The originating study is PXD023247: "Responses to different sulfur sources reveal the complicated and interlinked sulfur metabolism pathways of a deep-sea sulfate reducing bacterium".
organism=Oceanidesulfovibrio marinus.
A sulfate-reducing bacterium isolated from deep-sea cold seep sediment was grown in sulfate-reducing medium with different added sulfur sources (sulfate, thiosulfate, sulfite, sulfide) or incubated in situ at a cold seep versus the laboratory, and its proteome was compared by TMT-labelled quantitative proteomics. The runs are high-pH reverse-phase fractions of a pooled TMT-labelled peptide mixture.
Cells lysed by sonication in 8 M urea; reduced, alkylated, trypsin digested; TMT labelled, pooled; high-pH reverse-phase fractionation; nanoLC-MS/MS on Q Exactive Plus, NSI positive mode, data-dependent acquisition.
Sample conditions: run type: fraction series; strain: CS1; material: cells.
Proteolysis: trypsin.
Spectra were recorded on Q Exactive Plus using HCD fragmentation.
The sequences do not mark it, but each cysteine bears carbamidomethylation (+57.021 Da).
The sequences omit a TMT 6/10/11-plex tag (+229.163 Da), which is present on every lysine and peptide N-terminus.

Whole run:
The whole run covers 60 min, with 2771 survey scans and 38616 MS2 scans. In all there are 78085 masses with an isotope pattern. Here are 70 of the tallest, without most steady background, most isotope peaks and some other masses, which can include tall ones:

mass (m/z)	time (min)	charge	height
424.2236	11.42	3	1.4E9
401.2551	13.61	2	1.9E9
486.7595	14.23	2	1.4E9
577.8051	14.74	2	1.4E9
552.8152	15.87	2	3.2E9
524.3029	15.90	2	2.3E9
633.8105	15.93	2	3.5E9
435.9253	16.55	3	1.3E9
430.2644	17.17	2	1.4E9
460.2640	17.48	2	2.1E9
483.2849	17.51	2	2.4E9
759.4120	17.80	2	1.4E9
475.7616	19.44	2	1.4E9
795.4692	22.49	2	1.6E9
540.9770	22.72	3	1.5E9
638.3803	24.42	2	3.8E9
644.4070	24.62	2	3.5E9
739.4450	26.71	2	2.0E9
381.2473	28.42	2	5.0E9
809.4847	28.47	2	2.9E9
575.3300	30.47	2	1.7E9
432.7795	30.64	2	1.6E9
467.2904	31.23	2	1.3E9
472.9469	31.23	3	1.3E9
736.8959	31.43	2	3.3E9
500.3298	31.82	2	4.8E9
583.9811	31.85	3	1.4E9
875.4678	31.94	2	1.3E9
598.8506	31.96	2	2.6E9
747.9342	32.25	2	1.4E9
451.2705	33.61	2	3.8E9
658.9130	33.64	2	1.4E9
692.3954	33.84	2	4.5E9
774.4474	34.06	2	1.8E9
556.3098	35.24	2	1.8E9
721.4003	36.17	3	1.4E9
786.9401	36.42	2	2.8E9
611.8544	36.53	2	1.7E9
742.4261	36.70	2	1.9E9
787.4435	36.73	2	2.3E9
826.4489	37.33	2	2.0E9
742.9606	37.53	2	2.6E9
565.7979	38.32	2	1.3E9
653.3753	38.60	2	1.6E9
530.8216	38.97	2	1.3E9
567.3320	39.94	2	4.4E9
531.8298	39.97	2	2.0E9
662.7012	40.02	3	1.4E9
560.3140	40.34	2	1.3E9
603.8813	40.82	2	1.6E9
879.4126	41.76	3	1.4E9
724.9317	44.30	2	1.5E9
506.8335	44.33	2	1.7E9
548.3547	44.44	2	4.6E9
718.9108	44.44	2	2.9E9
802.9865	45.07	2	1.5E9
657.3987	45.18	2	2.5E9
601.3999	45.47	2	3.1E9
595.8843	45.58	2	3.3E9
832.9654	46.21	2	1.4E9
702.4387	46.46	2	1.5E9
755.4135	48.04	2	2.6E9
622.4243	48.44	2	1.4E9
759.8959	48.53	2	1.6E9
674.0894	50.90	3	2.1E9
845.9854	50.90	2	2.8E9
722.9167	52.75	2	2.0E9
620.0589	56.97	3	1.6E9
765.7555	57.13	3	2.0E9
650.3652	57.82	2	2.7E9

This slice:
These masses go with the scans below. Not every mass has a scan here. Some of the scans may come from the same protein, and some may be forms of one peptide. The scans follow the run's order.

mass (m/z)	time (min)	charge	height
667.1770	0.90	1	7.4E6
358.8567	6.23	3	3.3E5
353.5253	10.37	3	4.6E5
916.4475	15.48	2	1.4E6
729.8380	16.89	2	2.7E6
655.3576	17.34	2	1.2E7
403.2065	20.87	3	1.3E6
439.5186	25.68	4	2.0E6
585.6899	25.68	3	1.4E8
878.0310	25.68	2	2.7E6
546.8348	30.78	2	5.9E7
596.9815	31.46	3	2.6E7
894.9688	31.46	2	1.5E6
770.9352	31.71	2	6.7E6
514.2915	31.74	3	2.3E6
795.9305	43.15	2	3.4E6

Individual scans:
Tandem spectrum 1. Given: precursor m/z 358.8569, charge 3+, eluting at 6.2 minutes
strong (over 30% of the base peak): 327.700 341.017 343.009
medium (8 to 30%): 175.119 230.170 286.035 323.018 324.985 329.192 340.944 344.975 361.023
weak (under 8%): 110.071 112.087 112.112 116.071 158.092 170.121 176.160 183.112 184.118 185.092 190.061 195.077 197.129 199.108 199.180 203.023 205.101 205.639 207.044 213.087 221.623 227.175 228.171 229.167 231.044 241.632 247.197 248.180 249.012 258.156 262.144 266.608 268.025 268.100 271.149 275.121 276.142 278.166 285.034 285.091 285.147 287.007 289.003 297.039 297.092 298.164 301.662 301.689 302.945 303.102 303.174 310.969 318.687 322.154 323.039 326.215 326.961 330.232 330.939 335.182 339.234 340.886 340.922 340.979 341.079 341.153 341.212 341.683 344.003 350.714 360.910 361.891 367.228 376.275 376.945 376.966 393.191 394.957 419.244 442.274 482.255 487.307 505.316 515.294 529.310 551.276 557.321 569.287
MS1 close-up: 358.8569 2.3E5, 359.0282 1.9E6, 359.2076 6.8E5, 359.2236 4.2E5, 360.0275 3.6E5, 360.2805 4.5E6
Putative peptide: HDSIAM(+15.99)R (confidence 0.90)
Source protein: Glycosyltransferase (E8L03_03015, A0ABX6NCP8)
Annotated peaks:
y1	175.119
y2	322.154
y3	393.191
b1	367.228
b1^2	184.118
b2	482.255
b2^2	241.632
b3	569.287
b3^2	285.147
y1-17	158.092
y2-64	258.156
y3-64	329.192
y4-64	442.274
y5-64	529.310
b3-18	551.276
b3-18^2	276.142
a1	339.234
immonium H	110.071
immonium R-17	112.087
intact tag	230.170

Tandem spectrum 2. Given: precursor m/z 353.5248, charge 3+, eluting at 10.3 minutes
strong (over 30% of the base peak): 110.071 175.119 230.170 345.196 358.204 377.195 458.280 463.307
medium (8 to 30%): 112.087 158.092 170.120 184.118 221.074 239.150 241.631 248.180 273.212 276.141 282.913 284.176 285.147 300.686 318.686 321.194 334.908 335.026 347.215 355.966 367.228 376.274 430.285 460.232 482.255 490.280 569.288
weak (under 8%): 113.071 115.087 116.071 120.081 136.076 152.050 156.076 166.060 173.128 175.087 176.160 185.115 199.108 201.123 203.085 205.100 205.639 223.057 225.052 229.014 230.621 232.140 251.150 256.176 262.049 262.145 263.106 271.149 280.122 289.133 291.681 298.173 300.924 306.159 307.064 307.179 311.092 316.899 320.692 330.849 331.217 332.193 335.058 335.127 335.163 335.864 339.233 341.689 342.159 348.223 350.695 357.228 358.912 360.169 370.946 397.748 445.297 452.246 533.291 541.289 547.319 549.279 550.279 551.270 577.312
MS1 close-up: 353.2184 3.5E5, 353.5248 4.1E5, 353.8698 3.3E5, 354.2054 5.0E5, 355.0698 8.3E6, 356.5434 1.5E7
Against scan 1, the neutral mass is about 16.00 Da lighter. Recurring here: that scan's b1, b1^2, b2, b2^2, b3, b3^2 and y1. Shifted by that mass: that scan's y2 to 306.159, y3 to 377.195.
Putative peptide: HDSIAMR (confidence 0.99)
Source protein: Glycosyltransferase (E8L03_03015, A0ABX6NCP8)
Annotated peaks:
y1	175.119
y2	306.159
y3	377.195
y4	490.280
y5	577.312
b1	367.228
b1^2	184.118
b2	482.255
b2^2	241.631
b3	569.288
b3^2	285.147
b4^2	341.689
y1-17	158.092
y2-17	289.133
y3-17	360.169
b3-18^2	276.141
a1	339.233
a3	541.289
immonium H	110.071
immonium R-17	112.087
intact tag	230.170

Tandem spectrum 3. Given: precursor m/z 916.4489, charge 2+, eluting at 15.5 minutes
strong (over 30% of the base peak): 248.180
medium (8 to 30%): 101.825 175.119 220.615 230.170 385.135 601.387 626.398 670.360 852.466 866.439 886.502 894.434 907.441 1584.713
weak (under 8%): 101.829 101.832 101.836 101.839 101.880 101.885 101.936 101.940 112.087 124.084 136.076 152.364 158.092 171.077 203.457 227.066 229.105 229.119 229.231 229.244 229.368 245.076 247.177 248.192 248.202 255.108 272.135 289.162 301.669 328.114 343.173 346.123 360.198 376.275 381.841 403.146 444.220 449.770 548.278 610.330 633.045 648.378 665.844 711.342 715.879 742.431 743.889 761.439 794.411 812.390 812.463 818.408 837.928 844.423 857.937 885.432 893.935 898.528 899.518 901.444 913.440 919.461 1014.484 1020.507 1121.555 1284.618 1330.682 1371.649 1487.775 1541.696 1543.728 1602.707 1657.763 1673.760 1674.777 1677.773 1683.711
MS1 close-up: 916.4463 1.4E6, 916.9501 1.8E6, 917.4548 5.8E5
Putative peptide: no reliable match

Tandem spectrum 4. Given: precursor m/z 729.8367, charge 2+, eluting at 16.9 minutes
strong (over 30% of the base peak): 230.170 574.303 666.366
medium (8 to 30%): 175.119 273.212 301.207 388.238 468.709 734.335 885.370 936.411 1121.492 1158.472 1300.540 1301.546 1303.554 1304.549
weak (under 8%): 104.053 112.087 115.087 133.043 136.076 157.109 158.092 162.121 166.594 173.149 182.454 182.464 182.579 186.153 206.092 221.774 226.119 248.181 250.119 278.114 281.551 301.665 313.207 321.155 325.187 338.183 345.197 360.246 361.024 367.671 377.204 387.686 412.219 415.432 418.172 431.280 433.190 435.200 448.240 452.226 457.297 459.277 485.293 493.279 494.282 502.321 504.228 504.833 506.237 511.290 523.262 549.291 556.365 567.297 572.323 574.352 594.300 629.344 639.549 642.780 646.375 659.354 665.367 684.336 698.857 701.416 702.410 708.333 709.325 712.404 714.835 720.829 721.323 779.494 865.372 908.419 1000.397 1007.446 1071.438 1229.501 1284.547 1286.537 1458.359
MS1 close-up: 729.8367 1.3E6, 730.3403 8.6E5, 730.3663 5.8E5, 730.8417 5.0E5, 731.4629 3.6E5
Putative peptide: ASADCMAANYR (confidence 0.99)
Source protein: diguanylate cyclase (DQK91_03080, A0A6P1ZML7)
Annotated peaks:
y1	175.119
y2	338.183
y3	452.226
y4	523.262
y5	594.300
y7	885.370
y8	1000.397
y9	1071.438
y10	1158.472
b1	301.207
b2	388.238
b3	459.277
b4	574.303
b5	734.335
b6	865.372
b7	936.411
b8	1007.446
b9	1121.492
b10	1284.547
y1-18	157.109
y1-17	158.092
y2-17	321.155
y3-17	435.200
y4-17	506.237
a1	273.212
a2	360.246
a3	431.280
a7	908.419
p-18^2	720.829
p-17^2	721.323
internal NY-28	250.119
internal NY	278.114
immonium M	104.053
immonium R-17	112.087
immonium C(cam)	133.043
immonium Y	136.076
intact tag	230.170

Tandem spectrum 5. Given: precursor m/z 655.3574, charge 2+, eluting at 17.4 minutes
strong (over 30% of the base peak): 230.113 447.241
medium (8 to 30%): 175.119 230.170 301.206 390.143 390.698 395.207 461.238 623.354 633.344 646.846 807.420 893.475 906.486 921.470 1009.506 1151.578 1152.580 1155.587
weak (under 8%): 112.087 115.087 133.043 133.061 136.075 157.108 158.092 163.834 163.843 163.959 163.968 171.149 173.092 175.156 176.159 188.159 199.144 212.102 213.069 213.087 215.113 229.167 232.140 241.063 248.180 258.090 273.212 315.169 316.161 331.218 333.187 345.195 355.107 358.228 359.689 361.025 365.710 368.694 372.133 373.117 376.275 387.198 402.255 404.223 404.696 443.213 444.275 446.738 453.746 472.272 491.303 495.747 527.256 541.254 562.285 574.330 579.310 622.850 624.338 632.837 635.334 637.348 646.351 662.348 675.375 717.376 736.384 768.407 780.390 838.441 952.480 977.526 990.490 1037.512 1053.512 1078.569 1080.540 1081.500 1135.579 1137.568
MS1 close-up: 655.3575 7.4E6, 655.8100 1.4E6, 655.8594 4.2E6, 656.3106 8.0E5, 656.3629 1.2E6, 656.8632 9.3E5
Putative peptide: AGNYTAVATGR (confidence 0.99)
Source protein: Universal stress protein (E8L03_01150, A0ABX6NB88)
Annotated peaks:
y1	175.119
y2	232.140
y3	333.187
y4	404.223
y6	574.330
y7	675.375
y8	838.441
y9	952.480
y10	1009.506
b1	301.206
b2	358.228
b3	472.272
b4	635.334
b5	736.384
b6	807.420
b7	906.486
b8	977.526
b9	1078.569
y1-18	157.108
y1-17	158.092
y2-17	215.113
y3-17	316.161
y4-17	387.198
a1	273.212
a3	444.275
p-18^2	646.351
p-17^2	646.846
internal ATG-18	212.102
internal ATG	230.113
immonium R-17	112.087
immonium Y	136.075
intact tag	230.170

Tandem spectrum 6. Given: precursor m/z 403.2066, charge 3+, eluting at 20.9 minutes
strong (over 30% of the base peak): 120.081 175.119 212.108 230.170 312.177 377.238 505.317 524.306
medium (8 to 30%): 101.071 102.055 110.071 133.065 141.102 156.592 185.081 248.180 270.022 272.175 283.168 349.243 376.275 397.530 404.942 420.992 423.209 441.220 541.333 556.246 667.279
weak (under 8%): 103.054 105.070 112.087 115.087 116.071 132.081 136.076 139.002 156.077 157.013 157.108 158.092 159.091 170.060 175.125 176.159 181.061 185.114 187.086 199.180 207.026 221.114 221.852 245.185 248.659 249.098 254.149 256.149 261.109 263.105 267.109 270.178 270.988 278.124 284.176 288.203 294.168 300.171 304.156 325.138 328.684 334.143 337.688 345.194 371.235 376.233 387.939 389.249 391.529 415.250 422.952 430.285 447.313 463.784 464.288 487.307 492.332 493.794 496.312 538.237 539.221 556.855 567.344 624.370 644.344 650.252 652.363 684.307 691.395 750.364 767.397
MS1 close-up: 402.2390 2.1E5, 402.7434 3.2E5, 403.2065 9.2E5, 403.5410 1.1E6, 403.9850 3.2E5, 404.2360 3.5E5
Putative peptide: FFQDEHR (confidence 0.99)
Source protein: Cell shape-determining protein MreB (mreB, A0A6P1ZIH9)
Annotated peaks:
y1	175.119
y2	312.177
y2^2	156.592
y3	441.220
y3^2	221.114
y4	556.246
y5	684.307
b1	377.238
b2	524.306
b3	652.363
b4	767.397
y1-18	157.108
y1-17	158.092
y2-18	294.168
y3-18	423.209
y3-18^2	212.108
y4-18	538.237
y4-17	539.221
y5-17	667.279
y5-17^2	334.143
b4-17	750.364
a1	349.243
a2	496.312
a3	624.370
p-17^3	397.530
internal EH-18	249.098
internal EH	267.109
immonium Q	101.071
immonium E	102.055
immonium H	110.071
immonium R-17	112.087
immonium F	120.081
intact tag	230.170

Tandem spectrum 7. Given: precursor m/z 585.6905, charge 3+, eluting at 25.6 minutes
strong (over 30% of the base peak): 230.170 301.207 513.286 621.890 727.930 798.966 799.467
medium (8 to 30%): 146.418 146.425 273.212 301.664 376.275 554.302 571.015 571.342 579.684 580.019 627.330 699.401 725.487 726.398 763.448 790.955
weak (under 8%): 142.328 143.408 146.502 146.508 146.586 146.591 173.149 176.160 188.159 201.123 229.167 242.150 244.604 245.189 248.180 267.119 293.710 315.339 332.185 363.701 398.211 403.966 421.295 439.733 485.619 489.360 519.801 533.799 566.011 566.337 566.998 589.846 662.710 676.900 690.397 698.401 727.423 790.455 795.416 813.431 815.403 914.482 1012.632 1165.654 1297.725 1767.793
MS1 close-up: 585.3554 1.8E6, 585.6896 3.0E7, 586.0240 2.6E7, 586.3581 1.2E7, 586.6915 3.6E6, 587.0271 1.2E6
Putative peptide: APDNVSTVRPLK (confidence 0.99)
Source protein: Cell shape-determining protein MreB (mreB, A0A6P1ZIH9)
Annotated peaks:
y1	376.275
y2	489.360
y3^2	293.710
y5^2	421.295
y9^2	621.890
y11^2	727.930
y11^3	485.619
b1	301.207
b3	513.286
b4	627.330
b5	726.398
b6	813.431
b7	914.482
b11^2	690.397
y4-17	725.487
y7-17	1012.632
b6-18	795.416
a1	273.212
a5	698.401
p-18^3	579.684
p-17^3	580.019
internal TV	201.123
intact tag	230.170

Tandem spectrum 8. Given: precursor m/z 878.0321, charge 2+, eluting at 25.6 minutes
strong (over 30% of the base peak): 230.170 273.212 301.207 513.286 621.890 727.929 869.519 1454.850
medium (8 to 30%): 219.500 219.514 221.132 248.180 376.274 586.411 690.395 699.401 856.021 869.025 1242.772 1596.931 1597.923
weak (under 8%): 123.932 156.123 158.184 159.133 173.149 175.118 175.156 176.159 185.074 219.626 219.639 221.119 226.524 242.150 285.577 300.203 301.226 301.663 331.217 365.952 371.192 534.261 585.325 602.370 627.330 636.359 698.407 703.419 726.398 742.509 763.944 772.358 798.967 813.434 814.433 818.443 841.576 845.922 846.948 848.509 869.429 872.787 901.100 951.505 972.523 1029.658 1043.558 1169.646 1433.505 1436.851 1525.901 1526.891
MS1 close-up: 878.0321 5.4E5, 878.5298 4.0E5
Same neutral mass as scan 7, at another charge and at about the same time. Shared peaks include scan 7's b3, b4, b5, b6, b11^2, y1, y9^2 and y11^2.
Putative peptide: APDNVSTVRPLK (confidence 0.99)
Source protein: Cell shape-determining protein MreB (mreB, A0A6P1ZIH9)
Annotated peaks:
y1	376.274
y3	586.411
y4	742.509
y5	841.576
y7	1029.658
y9	1242.772
y9^2	621.890
y11	1454.850
y11^2	727.929
b1	301.207
b3	513.286
b4	627.330
b5	726.398
b6	813.434
b9	1169.646
b9^2	585.325
b11^2	690.395
y11-18	1436.851
a1	273.212
a5	698.407
p-18^2	869.025
p-17^2	869.519
intact tag	230.170

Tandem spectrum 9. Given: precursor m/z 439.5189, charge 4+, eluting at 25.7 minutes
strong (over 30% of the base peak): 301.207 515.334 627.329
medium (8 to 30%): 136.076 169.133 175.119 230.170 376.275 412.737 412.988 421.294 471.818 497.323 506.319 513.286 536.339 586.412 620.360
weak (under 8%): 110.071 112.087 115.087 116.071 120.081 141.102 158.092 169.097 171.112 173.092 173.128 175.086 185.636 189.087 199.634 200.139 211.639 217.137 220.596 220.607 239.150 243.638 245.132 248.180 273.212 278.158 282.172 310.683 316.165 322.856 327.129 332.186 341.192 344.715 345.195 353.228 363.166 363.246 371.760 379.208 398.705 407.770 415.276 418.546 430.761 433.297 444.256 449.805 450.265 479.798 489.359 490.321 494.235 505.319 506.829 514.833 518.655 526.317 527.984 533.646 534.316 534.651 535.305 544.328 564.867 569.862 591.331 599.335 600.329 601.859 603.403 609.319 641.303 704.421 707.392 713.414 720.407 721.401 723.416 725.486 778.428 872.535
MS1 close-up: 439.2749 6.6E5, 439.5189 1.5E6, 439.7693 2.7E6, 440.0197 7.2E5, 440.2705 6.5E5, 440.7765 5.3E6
The same neutral mass as scan 8, at another charge and at about the same time. The peaks in common include scan 8's b1, b3, b4, y1 and y3.
Putative peptide: APDNVSTVRPLK (confidence 0.99)
Source protein: Cell shape-determining protein MreB (mreB, A0A6P1ZIH9)
Annotated peaks:
y1	376.275
y2	489.359
y3	586.412
y4^2	371.760
y5^2	421.294
y6^2	471.818
y7^2	515.334
y8^2	564.867
b1	301.207
b3	513.286
b4	627.329
y4-17	725.486
y4-17^2	363.246
b4-18	609.319
a1	273.212
a4	599.335
internal ST	189.087
internal PDN	327.129
internal VRP	353.228
internal STVR	444.256
immonium R-17	112.087
intact tag	230.170

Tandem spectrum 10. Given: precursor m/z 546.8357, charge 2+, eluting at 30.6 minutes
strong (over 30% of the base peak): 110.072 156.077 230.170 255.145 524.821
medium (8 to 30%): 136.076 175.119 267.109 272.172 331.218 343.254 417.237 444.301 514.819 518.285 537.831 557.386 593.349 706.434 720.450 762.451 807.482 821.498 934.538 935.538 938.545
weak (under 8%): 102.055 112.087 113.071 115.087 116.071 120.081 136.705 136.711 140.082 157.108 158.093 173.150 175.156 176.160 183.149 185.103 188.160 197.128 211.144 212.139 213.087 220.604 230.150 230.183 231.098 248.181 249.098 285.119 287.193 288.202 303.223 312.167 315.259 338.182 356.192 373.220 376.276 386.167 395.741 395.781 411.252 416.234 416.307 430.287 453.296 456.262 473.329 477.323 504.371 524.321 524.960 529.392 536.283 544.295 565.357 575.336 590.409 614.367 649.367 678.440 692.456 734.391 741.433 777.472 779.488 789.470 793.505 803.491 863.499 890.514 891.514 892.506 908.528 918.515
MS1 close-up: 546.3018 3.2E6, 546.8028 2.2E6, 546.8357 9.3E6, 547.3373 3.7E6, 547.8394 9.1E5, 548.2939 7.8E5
Putative peptide: TLLYTPR (confidence 0.99)
Source protein: Cell shape-determining protein MreB (mreB, A0A6P1ZIH9)
Annotated peaks:
y1	175.119
y2	272.172
y3	373.220
y4	536.283
y5	649.367
y6	762.451
b1	331.218
b2	444.301
b3	557.386
b4	720.450
b5	821.498
y1-18	157.108
y1-17	158.093
y2-17	255.145
y3-17	356.192
b5-18	803.491
a1	303.223
a2	416.307
a3	529.392
a4	692.456
a5	793.505
p-18^2	537.831
immonium R-17	112.087
immonium Y	136.076
intact tag	230.170

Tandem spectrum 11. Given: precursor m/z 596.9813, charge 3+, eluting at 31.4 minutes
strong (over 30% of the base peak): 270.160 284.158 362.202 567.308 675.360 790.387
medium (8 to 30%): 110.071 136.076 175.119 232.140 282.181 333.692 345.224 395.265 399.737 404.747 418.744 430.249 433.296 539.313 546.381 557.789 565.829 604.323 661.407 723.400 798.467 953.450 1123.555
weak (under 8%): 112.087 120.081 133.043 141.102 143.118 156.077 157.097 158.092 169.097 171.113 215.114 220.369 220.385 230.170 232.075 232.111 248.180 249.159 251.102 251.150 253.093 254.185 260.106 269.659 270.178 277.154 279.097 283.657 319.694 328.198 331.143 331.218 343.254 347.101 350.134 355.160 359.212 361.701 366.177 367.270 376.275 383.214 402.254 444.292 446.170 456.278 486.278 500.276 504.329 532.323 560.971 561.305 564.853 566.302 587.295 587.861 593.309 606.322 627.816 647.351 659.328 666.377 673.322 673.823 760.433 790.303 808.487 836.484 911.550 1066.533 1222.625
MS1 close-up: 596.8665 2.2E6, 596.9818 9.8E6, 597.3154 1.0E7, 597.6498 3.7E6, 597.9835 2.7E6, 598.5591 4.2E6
Putative peptide: EAHVGLYDACVLGR (confidence 0.99)
Source protein: Universal stress protein (E8L03_01150, A0ABX6NB88)
Annotated peaks:
y1	175.119
y2	232.140
y3	345.224
y4	444.292
y5	604.323
y6	675.360
y7	790.387
y8	953.450
y9	1066.533
y10	1123.555
y11	1222.625
b1	359.212
b2	430.249
b3	567.308
b3^2	284.158
b4	666.377
b4^2	333.692
b5	723.400
b5^2	362.202
b6	836.484
b6^2	418.744
b7^2	500.276
b8^2	557.789
b9^2	593.309
b10^2	673.322
y1-17	158.092
y2-17	215.114
y3-17	328.198
y5-17	587.295
a1	331.218
a2	402.254
a3	539.313
a6	808.487
internal GL-28	143.118
internal VG	157.097
internal GL	171.113
internal AC	232.075
internal CV-28	232.111
internal LY-28	249.159
internal YD-28	251.102
internal CV	260.106
internal LY	277.154
internal YD	279.097
internal ACV	331.143
internal DAC	347.101
internal YDA	350.134
internal DACV	446.170
immonium H	110.071
immonium R-17	112.087
immonium C(cam)	133.043
immonium Y	136.076
intact tag	230.170
b10^2 M+1	673.823

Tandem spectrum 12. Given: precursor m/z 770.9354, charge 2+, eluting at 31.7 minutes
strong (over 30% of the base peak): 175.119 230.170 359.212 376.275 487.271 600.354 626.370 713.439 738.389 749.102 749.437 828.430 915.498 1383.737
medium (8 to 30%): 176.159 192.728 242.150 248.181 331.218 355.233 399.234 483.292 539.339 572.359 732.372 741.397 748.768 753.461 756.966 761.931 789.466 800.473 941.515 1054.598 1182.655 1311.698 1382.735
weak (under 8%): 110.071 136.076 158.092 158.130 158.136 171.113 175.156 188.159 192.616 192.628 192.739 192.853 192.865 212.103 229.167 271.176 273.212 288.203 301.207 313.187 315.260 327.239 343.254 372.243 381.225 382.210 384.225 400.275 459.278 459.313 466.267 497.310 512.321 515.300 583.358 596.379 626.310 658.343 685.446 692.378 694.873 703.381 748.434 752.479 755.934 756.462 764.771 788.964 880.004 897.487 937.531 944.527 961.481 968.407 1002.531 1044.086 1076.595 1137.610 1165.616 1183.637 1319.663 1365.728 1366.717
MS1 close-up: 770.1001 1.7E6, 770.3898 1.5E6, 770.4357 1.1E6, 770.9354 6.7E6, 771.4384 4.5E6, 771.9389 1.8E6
Putative peptide: EQLLSDSYK (confidence 0.99)
Source protein: Flagellar hook-associated protein 1 (flgK, A0A6P1ZI35)
Annotated peaks:
y1	376.275
y2	539.339
y3	626.370
y4	741.397
y5	828.430
y6	941.515
y7	1054.598
y8	1182.655
b1	359.212
b2	487.271
b3	600.354
b4	713.439
b5	800.473
b6	915.498
b7	1002.531
b6-18	897.487
a1	331.218
a2	459.278
a3	572.359
a4	685.446
p-18^2	761.931
internal QLL	355.233
immonium Y	136.076
intact tag	230.170

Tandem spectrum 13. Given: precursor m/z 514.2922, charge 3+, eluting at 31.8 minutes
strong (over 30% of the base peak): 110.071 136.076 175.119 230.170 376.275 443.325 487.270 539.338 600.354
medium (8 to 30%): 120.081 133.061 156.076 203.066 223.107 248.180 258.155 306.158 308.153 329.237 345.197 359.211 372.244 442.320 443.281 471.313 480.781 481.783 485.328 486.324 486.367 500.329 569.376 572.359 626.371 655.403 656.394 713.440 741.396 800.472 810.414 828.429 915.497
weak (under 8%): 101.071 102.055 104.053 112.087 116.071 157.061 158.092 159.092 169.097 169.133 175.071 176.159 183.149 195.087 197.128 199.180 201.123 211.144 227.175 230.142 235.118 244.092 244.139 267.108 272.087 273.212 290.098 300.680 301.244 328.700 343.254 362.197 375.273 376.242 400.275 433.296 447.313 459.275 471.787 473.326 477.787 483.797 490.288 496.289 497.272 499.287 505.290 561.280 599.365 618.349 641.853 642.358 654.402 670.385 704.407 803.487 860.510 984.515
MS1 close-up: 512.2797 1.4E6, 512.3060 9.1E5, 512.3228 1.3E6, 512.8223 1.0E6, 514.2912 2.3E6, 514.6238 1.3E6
The same neutral mass as scan 12, in a different charge state and at about the same time. Shared peaks include that scan's b4, b5, b6, y1, y2, y3, y4 and y5.
Putative peptide: EQLLSDSYK (confidence 0.99)
Source protein: Flagellar hook-associated protein 1 (flgK, A0A6P1ZI35)
Annotated peaks:
y1	376.275
y2	539.338
y3	626.371
y4	741.396
y5	828.429
b1	359.211
b2	487.270
b3	600.354
b4	713.440
b5	800.472
b6	915.497
y4-18^2	362.197
y5-18	810.414
b7-18	984.515
a2	459.275
a3	572.359
internal SDS-18	272.087
internal SDS	290.098
immonium Q	101.071
immonium E	102.055
immonium Y	136.076
intact tag	230.170

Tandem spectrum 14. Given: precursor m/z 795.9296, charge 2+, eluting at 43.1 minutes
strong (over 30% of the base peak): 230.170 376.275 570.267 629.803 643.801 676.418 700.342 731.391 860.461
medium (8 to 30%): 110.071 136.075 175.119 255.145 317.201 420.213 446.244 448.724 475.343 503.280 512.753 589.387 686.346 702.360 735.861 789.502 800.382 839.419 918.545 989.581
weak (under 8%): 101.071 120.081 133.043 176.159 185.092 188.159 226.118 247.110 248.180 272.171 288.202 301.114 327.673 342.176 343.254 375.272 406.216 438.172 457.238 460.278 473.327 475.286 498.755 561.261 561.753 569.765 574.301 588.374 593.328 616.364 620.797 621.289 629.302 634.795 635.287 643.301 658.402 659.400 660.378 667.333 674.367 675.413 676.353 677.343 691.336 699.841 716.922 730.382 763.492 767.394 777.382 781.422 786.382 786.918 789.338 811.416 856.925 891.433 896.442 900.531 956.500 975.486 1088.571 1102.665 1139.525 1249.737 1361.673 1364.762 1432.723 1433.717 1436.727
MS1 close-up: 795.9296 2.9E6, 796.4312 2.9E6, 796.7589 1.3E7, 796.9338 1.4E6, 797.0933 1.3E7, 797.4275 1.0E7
Putative peptide: SWIDPQLYSPR (confidence 0.99)
Source protein: Glycosyltransferase RgtA/B/C/D-like domain-containing protein (E8L03_05510, A0ABX6NCT6)
Annotated peaks:
y1	175.119
y2	272.171
y7	860.461
y8	975.486
y9	1088.571
b1	317.201
b2	503.280
b3	616.364
b4	731.391
b6	956.500
y2-17	255.145
y3-17	342.176
a2	475.286
a3	588.374
p-18^2	786.918
internal PQLYSP	686.346
immonium Q	101.071
immonium Y	136.075
intact tag	230.170
Probable second peptide in the scan: TDQQHGQDFLAELSNVK, 3+, precursor 796.76. Ions: y1 376.275, b2 446.244, y2 475.343, b3 574.301, y3 589.387, y4 676.418, b4 702.360, y5 789.502, b5 839.419, b6 896.442, y6 918.545, y7 989.581, y8 1102.665, b8 1139.525, y9 1249.737, y10 1364.762

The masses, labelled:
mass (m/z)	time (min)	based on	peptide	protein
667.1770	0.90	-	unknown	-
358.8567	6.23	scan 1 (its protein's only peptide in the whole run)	HDSIAM(+15.99)R	Glycosyltransferase (A0ABX6NCP8) (rests on one peptide)
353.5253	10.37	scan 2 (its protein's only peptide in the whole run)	HDSIAMR	Glycosyltransferase (A0ABX6NCP8) (rests on one peptide)
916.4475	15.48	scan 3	unknown	-
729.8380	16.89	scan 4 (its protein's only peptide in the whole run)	ASADCMAANYR	diguanylate cyclase (A0A6P1ZML7) (rests on one peptide)
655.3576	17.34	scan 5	AGNYTAVATGR	Universal stress protein (A0ABX6NB88)
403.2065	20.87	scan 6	FFQDEHR	mreB
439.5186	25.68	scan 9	APDNVSTVRPLK	mreB
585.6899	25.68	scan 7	APDNVSTVRPLK	mreB
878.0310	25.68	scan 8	APDNVSTVRPLK	mreB
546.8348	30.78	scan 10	TLLYTPR	mreB
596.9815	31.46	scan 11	EAHVGLYDACVLGR	Universal stress protein (A0ABX6NB88)
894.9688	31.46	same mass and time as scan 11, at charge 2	EAHVGLYDACVLGR	Universal stress protein (A0ABX6NB88)
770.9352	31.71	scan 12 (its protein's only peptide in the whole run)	EQLLSDSYK	flgK (rests on one peptide)
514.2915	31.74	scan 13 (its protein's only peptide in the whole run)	EQLLSDSYK	flgK (rests on one peptide)
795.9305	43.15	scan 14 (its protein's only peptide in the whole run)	SWIDPQLYSPR	Glycosyltransferase RgtA/B/C/D-like domain-containing protein (A0ABX6NCT6) (rests on one peptide)

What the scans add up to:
- Scans 5 and 11: 2 peptides of Universal stress protein (E8L03_01150, A0ABX6NB88). These scans cover residues 110-123 and 248-258 of its 291 residues.
- Scans 6, 7, 8, 9 and 10: 3 peptides of Cell shape-determining protein MreB (mreB, A0A6P1ZIH9). These scans cover residues 23-29, 63-74 and 197-203 of its 341 residues.